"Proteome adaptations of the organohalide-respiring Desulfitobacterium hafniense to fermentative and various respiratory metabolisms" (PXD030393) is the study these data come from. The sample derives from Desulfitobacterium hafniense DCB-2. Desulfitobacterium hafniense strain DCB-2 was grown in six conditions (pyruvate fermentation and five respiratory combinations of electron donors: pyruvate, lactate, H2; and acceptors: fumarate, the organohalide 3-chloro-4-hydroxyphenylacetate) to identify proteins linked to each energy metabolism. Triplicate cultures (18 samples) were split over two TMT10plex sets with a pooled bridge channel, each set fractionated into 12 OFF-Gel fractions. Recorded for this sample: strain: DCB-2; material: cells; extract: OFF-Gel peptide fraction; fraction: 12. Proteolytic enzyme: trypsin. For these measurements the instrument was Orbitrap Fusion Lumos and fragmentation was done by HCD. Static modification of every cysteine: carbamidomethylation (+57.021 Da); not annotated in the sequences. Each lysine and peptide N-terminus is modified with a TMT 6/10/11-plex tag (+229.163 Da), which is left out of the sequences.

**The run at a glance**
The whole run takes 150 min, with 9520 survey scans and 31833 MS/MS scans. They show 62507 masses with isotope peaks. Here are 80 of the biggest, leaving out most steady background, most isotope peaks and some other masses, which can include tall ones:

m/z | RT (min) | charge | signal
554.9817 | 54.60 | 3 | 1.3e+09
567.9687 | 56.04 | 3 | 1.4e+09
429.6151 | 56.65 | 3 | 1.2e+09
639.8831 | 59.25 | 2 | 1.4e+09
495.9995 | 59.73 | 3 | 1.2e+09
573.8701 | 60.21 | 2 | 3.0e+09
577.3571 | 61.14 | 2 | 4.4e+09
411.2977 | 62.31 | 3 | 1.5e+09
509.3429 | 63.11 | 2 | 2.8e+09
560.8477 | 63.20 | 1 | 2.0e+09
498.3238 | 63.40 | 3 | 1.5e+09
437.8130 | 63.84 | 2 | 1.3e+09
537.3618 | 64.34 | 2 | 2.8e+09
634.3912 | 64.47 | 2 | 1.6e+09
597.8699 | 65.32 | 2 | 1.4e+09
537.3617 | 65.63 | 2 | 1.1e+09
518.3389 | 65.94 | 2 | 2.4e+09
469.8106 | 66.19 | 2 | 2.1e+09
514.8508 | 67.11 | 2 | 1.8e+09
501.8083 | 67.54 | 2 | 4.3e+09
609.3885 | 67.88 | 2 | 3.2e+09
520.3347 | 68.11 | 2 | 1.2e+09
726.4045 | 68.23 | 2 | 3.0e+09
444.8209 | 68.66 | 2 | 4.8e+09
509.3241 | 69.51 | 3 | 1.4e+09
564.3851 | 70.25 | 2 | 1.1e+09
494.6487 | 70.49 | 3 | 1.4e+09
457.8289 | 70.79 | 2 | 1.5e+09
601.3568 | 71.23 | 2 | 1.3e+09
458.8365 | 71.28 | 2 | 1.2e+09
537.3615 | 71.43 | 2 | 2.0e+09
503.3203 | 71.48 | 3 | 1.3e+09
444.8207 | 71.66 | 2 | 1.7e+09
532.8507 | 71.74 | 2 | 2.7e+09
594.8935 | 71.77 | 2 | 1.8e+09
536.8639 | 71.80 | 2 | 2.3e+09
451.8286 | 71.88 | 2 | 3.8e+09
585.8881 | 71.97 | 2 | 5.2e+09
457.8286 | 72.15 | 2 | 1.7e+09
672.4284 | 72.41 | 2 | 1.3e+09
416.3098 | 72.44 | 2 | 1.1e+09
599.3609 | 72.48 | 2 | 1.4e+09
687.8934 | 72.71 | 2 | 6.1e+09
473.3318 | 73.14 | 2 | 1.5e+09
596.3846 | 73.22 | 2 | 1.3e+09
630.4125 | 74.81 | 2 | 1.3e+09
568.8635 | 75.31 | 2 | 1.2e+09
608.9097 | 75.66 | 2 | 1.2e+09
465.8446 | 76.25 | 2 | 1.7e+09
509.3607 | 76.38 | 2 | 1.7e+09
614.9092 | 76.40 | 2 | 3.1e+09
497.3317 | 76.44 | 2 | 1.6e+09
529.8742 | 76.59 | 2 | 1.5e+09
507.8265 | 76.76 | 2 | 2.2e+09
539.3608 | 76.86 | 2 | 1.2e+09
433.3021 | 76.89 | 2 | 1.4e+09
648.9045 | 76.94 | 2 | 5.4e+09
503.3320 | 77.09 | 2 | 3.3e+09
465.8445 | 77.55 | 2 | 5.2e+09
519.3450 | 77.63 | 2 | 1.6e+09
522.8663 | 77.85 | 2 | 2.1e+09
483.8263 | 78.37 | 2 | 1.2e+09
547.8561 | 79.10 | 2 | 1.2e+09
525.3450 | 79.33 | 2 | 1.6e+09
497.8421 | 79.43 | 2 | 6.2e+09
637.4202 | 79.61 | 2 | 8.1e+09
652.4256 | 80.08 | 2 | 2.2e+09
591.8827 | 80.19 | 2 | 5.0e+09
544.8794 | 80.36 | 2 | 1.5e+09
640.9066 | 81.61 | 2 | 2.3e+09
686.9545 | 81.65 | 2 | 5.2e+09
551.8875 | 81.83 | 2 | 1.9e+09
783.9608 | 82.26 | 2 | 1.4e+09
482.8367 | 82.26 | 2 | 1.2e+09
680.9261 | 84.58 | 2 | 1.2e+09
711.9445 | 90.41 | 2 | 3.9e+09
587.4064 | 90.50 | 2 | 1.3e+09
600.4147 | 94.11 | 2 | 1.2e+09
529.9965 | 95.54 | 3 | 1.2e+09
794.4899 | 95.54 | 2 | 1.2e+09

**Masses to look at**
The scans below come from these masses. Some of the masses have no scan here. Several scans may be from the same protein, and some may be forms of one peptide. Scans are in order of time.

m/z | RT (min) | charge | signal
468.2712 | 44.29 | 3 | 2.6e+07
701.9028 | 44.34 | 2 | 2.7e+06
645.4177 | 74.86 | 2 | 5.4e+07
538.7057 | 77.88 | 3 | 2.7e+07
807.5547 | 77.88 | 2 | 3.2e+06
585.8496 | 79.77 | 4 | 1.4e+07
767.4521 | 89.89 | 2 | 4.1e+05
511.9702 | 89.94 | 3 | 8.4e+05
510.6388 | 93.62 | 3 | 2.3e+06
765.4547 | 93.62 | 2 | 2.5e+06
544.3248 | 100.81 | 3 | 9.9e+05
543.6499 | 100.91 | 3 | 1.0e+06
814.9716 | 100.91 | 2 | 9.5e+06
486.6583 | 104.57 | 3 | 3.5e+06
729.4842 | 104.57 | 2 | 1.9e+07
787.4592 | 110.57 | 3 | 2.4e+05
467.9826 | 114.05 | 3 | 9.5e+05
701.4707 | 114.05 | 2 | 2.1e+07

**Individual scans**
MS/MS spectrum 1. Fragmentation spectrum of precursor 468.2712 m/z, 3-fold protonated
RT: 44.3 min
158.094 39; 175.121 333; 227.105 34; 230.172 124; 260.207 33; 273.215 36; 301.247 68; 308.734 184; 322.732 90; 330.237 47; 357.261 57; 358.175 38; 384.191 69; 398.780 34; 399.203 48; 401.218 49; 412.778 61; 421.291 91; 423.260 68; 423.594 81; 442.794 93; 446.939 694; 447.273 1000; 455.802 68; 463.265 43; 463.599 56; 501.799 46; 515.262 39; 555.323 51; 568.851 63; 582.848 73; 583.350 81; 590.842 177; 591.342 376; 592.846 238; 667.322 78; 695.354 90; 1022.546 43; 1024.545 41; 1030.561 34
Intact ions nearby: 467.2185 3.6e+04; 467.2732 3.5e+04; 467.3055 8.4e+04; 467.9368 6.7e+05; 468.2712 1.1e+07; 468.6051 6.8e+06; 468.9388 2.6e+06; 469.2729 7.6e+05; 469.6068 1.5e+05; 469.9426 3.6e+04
Match: GKPM[+15.9949]NPER
Conf.: probable
From: Zinc metalloprotease (Dhaf_3701, B8FR30)
Peak assignments: parent-CH4SO^3 13C 447.273, parent-CH4SO^3 446.939, y1 175.121, intact tag 230.172, b2^2 322.732, y6-CH4SO 695.354, y3-NH3 384.191, y3 401.218, b5^2 501.799, y4 515.262, y1-NH3 158.094

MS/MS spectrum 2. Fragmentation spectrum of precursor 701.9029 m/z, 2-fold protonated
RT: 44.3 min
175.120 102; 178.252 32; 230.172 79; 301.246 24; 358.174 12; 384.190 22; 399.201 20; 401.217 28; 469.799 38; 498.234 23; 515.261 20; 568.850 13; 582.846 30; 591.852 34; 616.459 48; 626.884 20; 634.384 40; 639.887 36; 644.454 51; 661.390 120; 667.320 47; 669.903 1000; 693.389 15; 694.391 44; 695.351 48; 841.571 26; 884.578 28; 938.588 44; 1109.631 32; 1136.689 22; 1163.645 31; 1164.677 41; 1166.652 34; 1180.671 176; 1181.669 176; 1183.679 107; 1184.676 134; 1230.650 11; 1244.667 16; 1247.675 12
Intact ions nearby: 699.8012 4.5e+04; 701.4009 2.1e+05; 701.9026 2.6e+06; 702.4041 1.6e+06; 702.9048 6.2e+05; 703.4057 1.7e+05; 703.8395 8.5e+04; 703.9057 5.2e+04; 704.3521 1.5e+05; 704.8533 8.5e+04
The same neutral mass as scan 1, at another charge and at about the same time. The peaks in common include scan 1's y1, y3 and y4.
Match: GKPM[+15.9949]NPER
Conf.: probable
From: Zinc metalloprotease (Dhaf_3701, B8FR30)
Peak assignments: parent-CH4SO^2 669.903, y1 175.120, intact tag 230.172, b2 644.454, a2 616.459, y6-CH4SO 695.351, b5-CH4SO 938.588, b7-CH4SO 1164.677, y3 401.217, y4-NH3 498.234, y3-NH3 384.190, y4 515.261, parent-NH3^2 693.389

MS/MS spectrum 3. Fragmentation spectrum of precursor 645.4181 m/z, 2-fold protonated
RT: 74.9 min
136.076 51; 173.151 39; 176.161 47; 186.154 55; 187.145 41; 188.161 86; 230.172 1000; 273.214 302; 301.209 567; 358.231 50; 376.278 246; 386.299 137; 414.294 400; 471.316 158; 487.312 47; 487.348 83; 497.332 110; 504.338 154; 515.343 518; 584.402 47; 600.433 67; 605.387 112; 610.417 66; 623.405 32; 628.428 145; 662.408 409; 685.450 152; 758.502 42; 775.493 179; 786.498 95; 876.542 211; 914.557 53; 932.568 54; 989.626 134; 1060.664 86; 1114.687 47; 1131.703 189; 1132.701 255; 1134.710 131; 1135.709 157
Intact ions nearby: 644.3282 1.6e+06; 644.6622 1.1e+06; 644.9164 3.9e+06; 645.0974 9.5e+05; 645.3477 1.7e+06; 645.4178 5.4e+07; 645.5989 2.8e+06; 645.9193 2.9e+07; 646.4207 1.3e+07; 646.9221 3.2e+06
Match: ALTIGTQK
Conf.: secure
From: Zinc metalloprotease (Dhaf_3701, B8FR30)
Peak assignments: intact tag 230.172, b1 301.209, b3 515.343, y4 662.408, b2 414.294, a1 273.214, y1 376.278, y6 876.542, y5 775.493, y2 504.338, b5 685.450, b4 628.428, a2 386.299, y7 989.626, y3 605.387, b3-H2O 497.332, b6 786.498, a3 487.348, a4 600.433, b4-H2O 610.417, b7 914.557, y2-NH3 487.312, a6 758.502

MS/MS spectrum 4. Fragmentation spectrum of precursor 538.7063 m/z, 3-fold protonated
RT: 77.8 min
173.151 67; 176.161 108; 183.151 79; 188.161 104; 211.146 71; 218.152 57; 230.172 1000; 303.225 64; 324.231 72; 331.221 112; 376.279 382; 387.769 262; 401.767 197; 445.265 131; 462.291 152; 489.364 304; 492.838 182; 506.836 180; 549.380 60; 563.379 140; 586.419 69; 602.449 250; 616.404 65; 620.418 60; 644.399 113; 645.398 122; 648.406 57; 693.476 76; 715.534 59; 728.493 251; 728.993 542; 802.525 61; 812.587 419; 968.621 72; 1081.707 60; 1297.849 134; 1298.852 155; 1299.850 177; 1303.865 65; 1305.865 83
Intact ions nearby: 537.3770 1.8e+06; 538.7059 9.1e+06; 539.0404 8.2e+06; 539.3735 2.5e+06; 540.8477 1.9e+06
Match: TNKPILLK
Conf.: secure
From: Phospho-2-dehydro-3-deoxyheptonate aldolase (Dhaf_3394, B8FPI0)
Peak assignments: intact tag 230.172, y5 812.587, y1 376.279, y2 489.364, y3 602.449, b3^2 401.767, b5^2 506.836, b6^2 563.379, b2 445.265, b1 331.221, int. PIL 324.231, a1 303.225, b3 802.525, y4 715.534

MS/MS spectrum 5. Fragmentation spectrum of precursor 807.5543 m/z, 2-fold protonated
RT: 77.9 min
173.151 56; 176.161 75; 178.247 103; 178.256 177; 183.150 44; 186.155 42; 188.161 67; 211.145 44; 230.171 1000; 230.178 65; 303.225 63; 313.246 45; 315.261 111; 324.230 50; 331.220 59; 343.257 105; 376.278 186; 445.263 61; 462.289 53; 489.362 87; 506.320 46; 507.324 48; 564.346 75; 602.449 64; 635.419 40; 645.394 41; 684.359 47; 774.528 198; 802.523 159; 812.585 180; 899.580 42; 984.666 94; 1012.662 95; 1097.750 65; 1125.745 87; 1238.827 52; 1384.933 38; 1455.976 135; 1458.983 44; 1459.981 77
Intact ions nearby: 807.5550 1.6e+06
Same neutral mass as scan 4, at another charge and at about the same time. The peaks in common include scan 4's b1, b2, b3, y1, y2, y3 and y5.
Match: TNKPILLK
Conf.: secure
From: Phospho-2-dehydro-3-deoxyheptonate aldolase (Dhaf_3394, B8FPI0)
Peak assignments: intact tag 230.171, a3 774.528, y1 376.278, y5 812.585, b3 802.523, b5 1012.662, a5 984.666, b6 1125.745, y2 489.362, a6 1097.750, y3 602.449, a1 303.225, b2 445.263, b1 331.220, b7 1238.827, int. PIL 324.230, b4 899.580

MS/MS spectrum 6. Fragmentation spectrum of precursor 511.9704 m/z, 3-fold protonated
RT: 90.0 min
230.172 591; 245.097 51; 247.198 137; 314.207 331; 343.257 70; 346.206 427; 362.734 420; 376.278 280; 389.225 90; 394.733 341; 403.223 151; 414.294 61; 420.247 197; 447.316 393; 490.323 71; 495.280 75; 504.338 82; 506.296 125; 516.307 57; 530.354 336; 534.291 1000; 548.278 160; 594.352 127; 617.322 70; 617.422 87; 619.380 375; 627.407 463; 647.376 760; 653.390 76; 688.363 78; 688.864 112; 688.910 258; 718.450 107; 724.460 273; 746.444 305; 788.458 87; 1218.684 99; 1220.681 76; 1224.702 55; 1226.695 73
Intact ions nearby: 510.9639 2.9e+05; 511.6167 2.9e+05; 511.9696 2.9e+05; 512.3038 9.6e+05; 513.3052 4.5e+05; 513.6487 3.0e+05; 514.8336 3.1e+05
Match: W[+3.9949]NLVPPM[+15.9949]AK
Conf.: probable
From: Phospho-2-dehydro-3-deoxyheptonate aldolase (Dhaf_3394, B8FPI0)
Peak assignments: b2 534.291, b3 647.376, intact tag 230.172, y4-CH4SO 627.407, y4^2 346.206, y5-CH4SO^2 362.734, y2 447.316, a3 619.380, y5^2 394.733, y3-CH4SO 530.354, y4-CH4SO^2 314.207, b4 746.444, y1 376.278, y5-CH4SO 724.460, b1 420.247, y3 594.352, parent-NH3^3 506.296, a4 718.450, y5 788.458, int. PM[+15.9949] 245.097

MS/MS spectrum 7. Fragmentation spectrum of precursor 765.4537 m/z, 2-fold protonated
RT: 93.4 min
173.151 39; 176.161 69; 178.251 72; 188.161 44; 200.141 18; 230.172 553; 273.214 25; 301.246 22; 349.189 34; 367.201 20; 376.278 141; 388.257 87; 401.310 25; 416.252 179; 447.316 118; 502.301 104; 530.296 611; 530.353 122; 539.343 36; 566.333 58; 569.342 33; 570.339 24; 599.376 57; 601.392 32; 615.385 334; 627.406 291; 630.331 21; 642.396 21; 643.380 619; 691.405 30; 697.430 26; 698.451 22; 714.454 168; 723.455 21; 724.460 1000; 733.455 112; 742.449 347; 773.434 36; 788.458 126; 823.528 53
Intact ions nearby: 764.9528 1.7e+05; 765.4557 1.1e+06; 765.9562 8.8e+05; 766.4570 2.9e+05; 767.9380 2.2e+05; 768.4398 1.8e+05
Compared with scan 6, this peptide measures about 4.00 Da lighter. Recurring here: scan 6's y1, y2 and y5. Shifted by that mass: scan 6's b1 to 416.252, b2 to 530.296, b3 to 643.380, b4 to 742.449.
Match: WNLVPPM[+15.9949]AK
Conf.: secure
From: Phospho-2-dehydro-3-deoxyheptonate aldolase (Dhaf_3394, B8FPI0)
Peak assignments: y5-CH4SO 724.460, b3 643.380, b2 530.296, intact tag 230.172, b4 742.449, a3 615.385, y4-CH4SO 627.406, b1 416.252, a4 714.454, y1 376.278, y5 788.458, y3-CH4SO 530.353, y2 447.316, parent-CH4SO^2 733.455, a2 502.301, a1 388.257, y6-CH4SO 823.528, y4 691.405

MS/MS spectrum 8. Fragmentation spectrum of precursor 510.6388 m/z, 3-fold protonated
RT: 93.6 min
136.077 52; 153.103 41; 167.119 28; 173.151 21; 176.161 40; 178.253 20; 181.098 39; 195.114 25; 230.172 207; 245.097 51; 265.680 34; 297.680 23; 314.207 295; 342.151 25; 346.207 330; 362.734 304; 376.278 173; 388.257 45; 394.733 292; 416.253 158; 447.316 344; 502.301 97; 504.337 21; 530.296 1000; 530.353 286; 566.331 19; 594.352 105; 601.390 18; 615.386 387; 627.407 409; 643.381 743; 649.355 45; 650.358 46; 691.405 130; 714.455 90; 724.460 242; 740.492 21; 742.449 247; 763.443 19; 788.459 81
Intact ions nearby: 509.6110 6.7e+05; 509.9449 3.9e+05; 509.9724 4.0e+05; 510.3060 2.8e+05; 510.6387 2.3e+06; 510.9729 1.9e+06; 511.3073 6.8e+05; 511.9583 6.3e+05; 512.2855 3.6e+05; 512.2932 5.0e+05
The same neutral mass as scan 7, at another charge and at about the same time. The peaks in common include scan 7's b1, b2, b3, b4, y1, y2, y4 and y5.
Match: WNLVPPM[+15.9949]AK
Conf.: secure
From: Phospho-2-dehydro-3-deoxyheptonate aldolase (Dhaf_3394, B8FPI0)
Peak assignments: b2 530.296, b3 643.381, y4-CH4SO 627.407, a3 615.386, y2 447.316, y4^2 346.207, y5-CH4SO^2 362.734, y4-CH4SO^2 314.207, y5^2 394.733, y3-CH4SO 530.353, b4 742.449, y5-CH4SO 724.460, intact tag 230.172, y1 376.278, b1 416.253, y4 691.405, y3 594.352, a2 502.301, a4 714.455, y5 788.459, int. PM[+15.9949] 245.097, a1 388.257, y3-CH4SO^2 265.680, int. PP-CO 167.119, int. PP 195.114, int. PPM[+15.9949] 342.151, y3^2 297.680

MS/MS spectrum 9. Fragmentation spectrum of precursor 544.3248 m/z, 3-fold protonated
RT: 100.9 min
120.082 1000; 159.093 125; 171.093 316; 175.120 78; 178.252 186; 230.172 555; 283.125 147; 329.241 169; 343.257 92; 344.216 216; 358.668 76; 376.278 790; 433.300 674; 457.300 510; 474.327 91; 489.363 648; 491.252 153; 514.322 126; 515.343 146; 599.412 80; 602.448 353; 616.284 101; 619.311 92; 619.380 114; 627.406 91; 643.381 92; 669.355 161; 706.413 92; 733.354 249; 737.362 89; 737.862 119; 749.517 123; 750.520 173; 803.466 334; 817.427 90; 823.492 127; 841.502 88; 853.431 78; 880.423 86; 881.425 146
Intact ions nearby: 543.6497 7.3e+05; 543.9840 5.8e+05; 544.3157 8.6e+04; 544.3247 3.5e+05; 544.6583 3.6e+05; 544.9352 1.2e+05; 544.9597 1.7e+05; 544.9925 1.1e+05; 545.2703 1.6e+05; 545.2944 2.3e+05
Match: NM[+15.9949]QNFFLLK at M+2
Conf.: probable
From: Phospho-2-dehydro-3-deoxyheptonate aldolase (Dhaf_3394, B8FPI0)
Peak assignments: imm. F 120.082, y1 376.278, y2 489.363, intact tag 230.172, y3 602.448, b4 733.354, b1 344.216, y4 13C 750.520, b4-CH4SO 669.355, b2 491.252, b5 13C 881.425, y4 749.517, b3 619.311, b5 880.423

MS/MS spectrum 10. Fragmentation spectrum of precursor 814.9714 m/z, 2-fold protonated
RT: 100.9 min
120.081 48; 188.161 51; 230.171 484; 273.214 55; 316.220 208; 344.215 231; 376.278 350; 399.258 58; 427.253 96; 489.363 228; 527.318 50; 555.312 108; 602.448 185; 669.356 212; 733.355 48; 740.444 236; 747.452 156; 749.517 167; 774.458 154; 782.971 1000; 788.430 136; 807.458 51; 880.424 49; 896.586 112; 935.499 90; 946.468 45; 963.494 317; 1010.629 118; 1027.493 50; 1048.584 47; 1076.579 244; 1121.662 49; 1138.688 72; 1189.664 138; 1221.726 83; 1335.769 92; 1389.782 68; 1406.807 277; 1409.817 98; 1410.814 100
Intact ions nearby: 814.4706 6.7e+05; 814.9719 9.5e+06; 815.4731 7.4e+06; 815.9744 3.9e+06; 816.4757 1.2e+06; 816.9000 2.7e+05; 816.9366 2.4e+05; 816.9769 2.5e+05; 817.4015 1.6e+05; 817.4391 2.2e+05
Match: NM[+15.9949]QNFFLLK
Conf.: secure
From: Phospho-2-dehydro-3-deoxyheptonate aldolase (Dhaf_3394, B8FPI0)
Peak assignments: parent-CH4SO^2 782.971, intact tag 230.171, y1 376.278, b6-CH4SO 963.494, b7-CH4SO 1076.579, b1 344.215, y2 489.363, b4-CH4SO 669.356, a1 316.220, y3 602.448, y4 749.517, b8-CH4SO 1189.664, y6 1010.629, y5 896.586, b3-CH4SO 555.312, b2-CH4SO 427.253, y8-CH4SO 1221.726, y7 1138.688, b6 1027.493, b5 880.424, y7-NH3 1121.662, imm. F 120.081, b4 733.355

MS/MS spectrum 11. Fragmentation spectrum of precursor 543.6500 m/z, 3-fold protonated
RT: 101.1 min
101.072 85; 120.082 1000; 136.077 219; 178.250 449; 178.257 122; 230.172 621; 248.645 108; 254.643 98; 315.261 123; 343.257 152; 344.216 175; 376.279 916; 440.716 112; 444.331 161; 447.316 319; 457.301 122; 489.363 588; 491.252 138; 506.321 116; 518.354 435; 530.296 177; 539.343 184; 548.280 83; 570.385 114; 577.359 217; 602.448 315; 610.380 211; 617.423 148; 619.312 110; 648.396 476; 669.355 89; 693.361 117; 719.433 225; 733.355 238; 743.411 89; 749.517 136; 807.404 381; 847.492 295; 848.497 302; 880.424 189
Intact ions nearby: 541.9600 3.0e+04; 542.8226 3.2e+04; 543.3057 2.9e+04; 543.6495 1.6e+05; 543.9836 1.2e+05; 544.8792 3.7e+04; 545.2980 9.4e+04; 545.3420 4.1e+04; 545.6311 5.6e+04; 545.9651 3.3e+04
Same neutral mass as scan 10, in a different charge state and at about the same time. Shared peaks include that scan's b1, b4, b5, y1, y2, y3 and y4.
Match: NM[+15.9949]QNFFLLK
Conf.: secure
From: Phospho-2-dehydro-3-deoxyheptonate aldolase (Dhaf_3394, B8FPI0)
Peak assignments: imm. F 120.082, y1 376.279, intact tag 230.172, y2 489.363, y3 602.448, b4 733.355, b5 880.424, b1 344.216, b2 491.252, y4 749.517, b3 619.312, b4-CH4SO 669.355, imm. Q 101.072

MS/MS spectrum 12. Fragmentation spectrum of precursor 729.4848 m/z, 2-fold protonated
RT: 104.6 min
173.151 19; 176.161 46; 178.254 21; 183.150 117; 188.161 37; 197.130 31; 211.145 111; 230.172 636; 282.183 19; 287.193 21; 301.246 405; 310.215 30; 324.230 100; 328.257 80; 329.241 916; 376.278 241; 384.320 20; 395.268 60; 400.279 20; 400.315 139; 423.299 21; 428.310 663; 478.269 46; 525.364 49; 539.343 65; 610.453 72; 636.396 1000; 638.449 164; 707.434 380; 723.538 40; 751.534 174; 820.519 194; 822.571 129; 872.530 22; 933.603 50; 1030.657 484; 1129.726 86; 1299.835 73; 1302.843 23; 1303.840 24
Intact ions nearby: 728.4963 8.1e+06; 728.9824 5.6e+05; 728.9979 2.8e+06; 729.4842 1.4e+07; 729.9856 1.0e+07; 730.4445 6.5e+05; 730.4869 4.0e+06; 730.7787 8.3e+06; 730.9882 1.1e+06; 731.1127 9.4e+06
Match: VVPILAPYK
Conf.: secure
From: Phospho-2-dehydro-3-deoxyheptonate aldolase (Dhaf_3394, B8FPI0)
Peak assignments: y3 636.396, b1 329.241, b2 428.310, intact tag 230.172, y7 1030.657, a1 301.246, y4 707.434, y1 376.278, y5 820.519, b5 751.534, b4 638.449, a2 400.315, b6 822.571, int. PI-CO 183.150, int. PI 211.145, int. PIL 324.230, y8 1129.726, a4 610.453, y2 539.343, int. PILA 395.268, y6 933.603, b3 525.364, a5 723.538, int. VP 197.130, int. VPI 310.215, int. VPIL 423.299, int. LAP 282.183

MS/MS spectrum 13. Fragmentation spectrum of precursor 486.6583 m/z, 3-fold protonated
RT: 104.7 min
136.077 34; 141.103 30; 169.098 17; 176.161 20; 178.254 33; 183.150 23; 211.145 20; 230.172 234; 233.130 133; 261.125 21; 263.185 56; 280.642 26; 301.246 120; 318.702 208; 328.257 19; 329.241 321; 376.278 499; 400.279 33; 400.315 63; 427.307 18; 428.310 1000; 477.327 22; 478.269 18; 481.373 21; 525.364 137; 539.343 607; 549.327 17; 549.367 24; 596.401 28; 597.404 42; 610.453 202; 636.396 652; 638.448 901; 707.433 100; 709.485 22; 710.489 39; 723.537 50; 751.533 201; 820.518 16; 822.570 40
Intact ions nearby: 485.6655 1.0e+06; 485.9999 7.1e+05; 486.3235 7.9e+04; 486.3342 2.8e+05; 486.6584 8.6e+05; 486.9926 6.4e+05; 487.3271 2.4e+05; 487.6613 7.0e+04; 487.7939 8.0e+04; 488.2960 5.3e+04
The same neutral mass as scan 12, in a different charge state and at about the same time. The peaks in common include scan 12's b4, b5, b6, y1, y2, y3, y4 and y5.
Match: VVPILAPYK
Conf.: secure
From: Phospho-2-dehydro-3-deoxyheptonate aldolase (Dhaf_3394, B8FPI0)
Peak assignments: b2 428.310, b4 638.448, y3 636.396, y2 539.343, y1 376.278, b1 329.241, intact tag 230.172, y3^2 318.702, a4 610.453, b5 751.533, b3 525.364, int. PY-CO 233.130, a1 301.246, y4 707.433, a2 400.315, a5 723.537, b6 822.570, imm. Y 136.077, int. AP-CO 141.103, int. PI-CO 183.150, int. PY 261.125, int. PI 211.145, int. AP 169.098, y5 820.518

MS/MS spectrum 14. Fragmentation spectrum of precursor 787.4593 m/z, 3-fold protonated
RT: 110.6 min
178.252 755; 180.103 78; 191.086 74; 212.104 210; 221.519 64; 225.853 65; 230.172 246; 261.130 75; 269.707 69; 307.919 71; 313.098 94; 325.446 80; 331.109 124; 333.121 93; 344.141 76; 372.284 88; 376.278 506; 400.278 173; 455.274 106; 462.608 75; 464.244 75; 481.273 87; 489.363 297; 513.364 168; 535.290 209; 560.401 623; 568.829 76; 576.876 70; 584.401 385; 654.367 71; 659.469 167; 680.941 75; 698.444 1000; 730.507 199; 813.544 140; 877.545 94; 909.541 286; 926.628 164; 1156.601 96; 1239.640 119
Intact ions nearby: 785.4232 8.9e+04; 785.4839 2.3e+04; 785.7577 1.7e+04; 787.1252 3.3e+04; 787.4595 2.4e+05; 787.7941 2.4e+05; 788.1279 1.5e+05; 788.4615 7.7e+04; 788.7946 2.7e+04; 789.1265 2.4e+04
Match: GIIANPNCSTIIM[+15.9949]AVALK
Conf.: secure
From: Aspartate-semialdehyde dehydrogenase (asd, B8FQZ0)
Peak assignments: b5 698.444, y3 560.401, y1 376.278, b4 584.401, y2 489.363, b7 909.541, intact tag 230.172, int. NP 212.104, y5 730.507, b2 400.278, b3 513.364, y4 659.469, y7-CH4SO 926.628, y6-CH4SO 813.544, b10-H2O 1239.640, b9 1156.601, y6 877.545, a2 372.284, int. IM[+15.9949] 261.130, y16^3 654.367

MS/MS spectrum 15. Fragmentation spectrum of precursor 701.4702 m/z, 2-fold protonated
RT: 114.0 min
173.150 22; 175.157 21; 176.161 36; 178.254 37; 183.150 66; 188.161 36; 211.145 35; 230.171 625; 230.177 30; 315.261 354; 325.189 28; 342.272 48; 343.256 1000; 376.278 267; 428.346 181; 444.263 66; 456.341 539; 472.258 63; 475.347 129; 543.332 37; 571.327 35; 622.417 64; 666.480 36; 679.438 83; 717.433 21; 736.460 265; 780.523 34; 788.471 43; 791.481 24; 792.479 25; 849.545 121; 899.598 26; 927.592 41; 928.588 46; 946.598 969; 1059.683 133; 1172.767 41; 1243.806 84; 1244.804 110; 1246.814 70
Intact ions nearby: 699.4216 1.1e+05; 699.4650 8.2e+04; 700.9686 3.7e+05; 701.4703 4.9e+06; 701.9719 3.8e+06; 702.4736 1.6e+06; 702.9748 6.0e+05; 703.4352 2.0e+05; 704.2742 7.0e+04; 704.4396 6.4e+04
Match: LIPLGGFVK
Conf.: secure
From: Zinc metalloprotease (Dhaf_3701, B8FR30)
Peak assignments: b1 343.256, y7 946.598, intact tag 230.171, b2 456.341, a1 315.261, y1 376.278, y5 736.460, a2 428.346, y8 1059.683, y2 475.347, y6 849.545, y4 679.438, int. IP-CO 183.150, y3 622.417, int. PLGGF 472.258, b7 13C 928.588, b7 927.592, b4 666.480, int. PLGGFV 571.327, int. IP 211.145, b6 780.523, int. PLGG 325.189, a7 899.598

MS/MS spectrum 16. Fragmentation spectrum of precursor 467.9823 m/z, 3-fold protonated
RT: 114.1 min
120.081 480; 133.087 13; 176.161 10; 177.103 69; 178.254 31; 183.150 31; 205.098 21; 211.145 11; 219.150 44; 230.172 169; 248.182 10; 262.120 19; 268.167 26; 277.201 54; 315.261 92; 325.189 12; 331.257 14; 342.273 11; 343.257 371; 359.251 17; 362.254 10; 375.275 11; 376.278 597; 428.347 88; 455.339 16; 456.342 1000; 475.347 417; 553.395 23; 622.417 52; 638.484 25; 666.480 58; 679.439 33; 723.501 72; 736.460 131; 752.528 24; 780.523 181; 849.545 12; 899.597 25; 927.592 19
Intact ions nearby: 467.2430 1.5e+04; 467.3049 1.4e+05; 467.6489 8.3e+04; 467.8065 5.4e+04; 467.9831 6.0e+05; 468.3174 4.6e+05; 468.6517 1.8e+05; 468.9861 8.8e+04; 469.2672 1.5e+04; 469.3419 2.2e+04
The same neutral mass as scan 15, in a different charge state and at about the same time. Shared peaks include that scan's b6, b7, y1, y2, y3, y4, y5 and y6.
Match: LIPLGGFVK
Conf.: secure
From: Zinc metalloprotease (Dhaf_3701, B8FR30)
Peak assignments: b2 456.342, y1 376.278, imm. F 120.081, y2 475.347, b1 343.257, b6 780.523, intact tag 230.172, y5 736.460, a1 315.261, a2 428.347, b5 723.501, int. GF-CO 177.103, b4 666.480, y3 622.417, y4 679.439, int. IP-CO 183.150, int. PLG 268.167, a4 638.484, a7 899.597, a6 752.528, b3 553.395, int. GF 205.098, b7 927.592, int. GGF 262.120, y1-NH3 359.251, y6 849.545, int. PLGG 325.189, int. IP 211.145

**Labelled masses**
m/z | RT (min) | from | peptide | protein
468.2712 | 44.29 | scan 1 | GKPM[+15.9949]NPER | Zinc metalloprotease (B8FR30)
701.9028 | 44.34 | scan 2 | GKPM[+15.9949]NPER | Zinc metalloprotease (B8FR30)
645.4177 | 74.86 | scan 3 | ALTIGTQK | Zinc metalloprotease (B8FR30)
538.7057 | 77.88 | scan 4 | TNKPILLK | Phospho-2-dehydro-3-deoxyheptonate aldolase (B8FPI0)
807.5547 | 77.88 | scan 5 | TNKPILLK | Phospho-2-dehydro-3-deoxyheptonate aldolase (B8FPI0)
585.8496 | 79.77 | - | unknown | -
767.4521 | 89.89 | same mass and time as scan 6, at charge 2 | W[+3.9949]NLVPPM[+15.9949]AK | Phospho-2-dehydro-3-deoxyheptonate aldolase (B8FPI0)
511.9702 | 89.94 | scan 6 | W[+3.9949]NLVPPM[+15.9949]AK | Phospho-2-dehydro-3-deoxyheptonate aldolase (B8FPI0)
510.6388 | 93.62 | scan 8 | WNLVPPM[+15.9949]AK | Phospho-2-dehydro-3-deoxyheptonate aldolase (B8FPI0)
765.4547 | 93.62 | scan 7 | WNLVPPM[+15.9949]AK | Phospho-2-dehydro-3-deoxyheptonate aldolase (B8FPI0)
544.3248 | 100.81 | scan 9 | NM[+15.9949]QNFFLLK at M+2 | Phospho-2-dehydro-3-deoxyheptonate aldolase (B8FPI0)
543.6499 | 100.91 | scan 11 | NM[+15.9949]QNFFLLK | Phospho-2-dehydro-3-deoxyheptonate aldolase (B8FPI0)
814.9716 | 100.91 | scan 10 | NM[+15.9949]QNFFLLK | Phospho-2-dehydro-3-deoxyheptonate aldolase (B8FPI0)
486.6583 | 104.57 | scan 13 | VVPILAPYK | Phospho-2-dehydro-3-deoxyheptonate aldolase (B8FPI0)
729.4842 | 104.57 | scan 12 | VVPILAPYK | Phospho-2-dehydro-3-deoxyheptonate aldolase (B8FPI0)
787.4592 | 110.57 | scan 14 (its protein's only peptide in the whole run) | GIIANPNCSTIIM[+15.9949]AVALK | asd (rests on one peptide)
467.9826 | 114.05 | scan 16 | LIPLGGFVK | Zinc metalloprotease (B8FR30)
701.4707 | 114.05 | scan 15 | LIPLGGFVK | Zinc metalloprotease (B8FR30)

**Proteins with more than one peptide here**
- Scans 1, 2, 3, 15 and 16: 3 peptides of Zinc metalloprotease (Dhaf_3701, B8FR30). These scans cover residues 58-66, 194-201 and 315-322 of its 354 residues.
- Scans 4, 5, 6, 7, 8, 9, 10, 11, 12 and 13: 4 peptides of Phospho-2-dehydro-3-deoxyheptonate aldolase (Dhaf_3394, B8FPI0). These scans cover residues 62-70, 187-195, 200-207 and 277-285 of its 342 residues.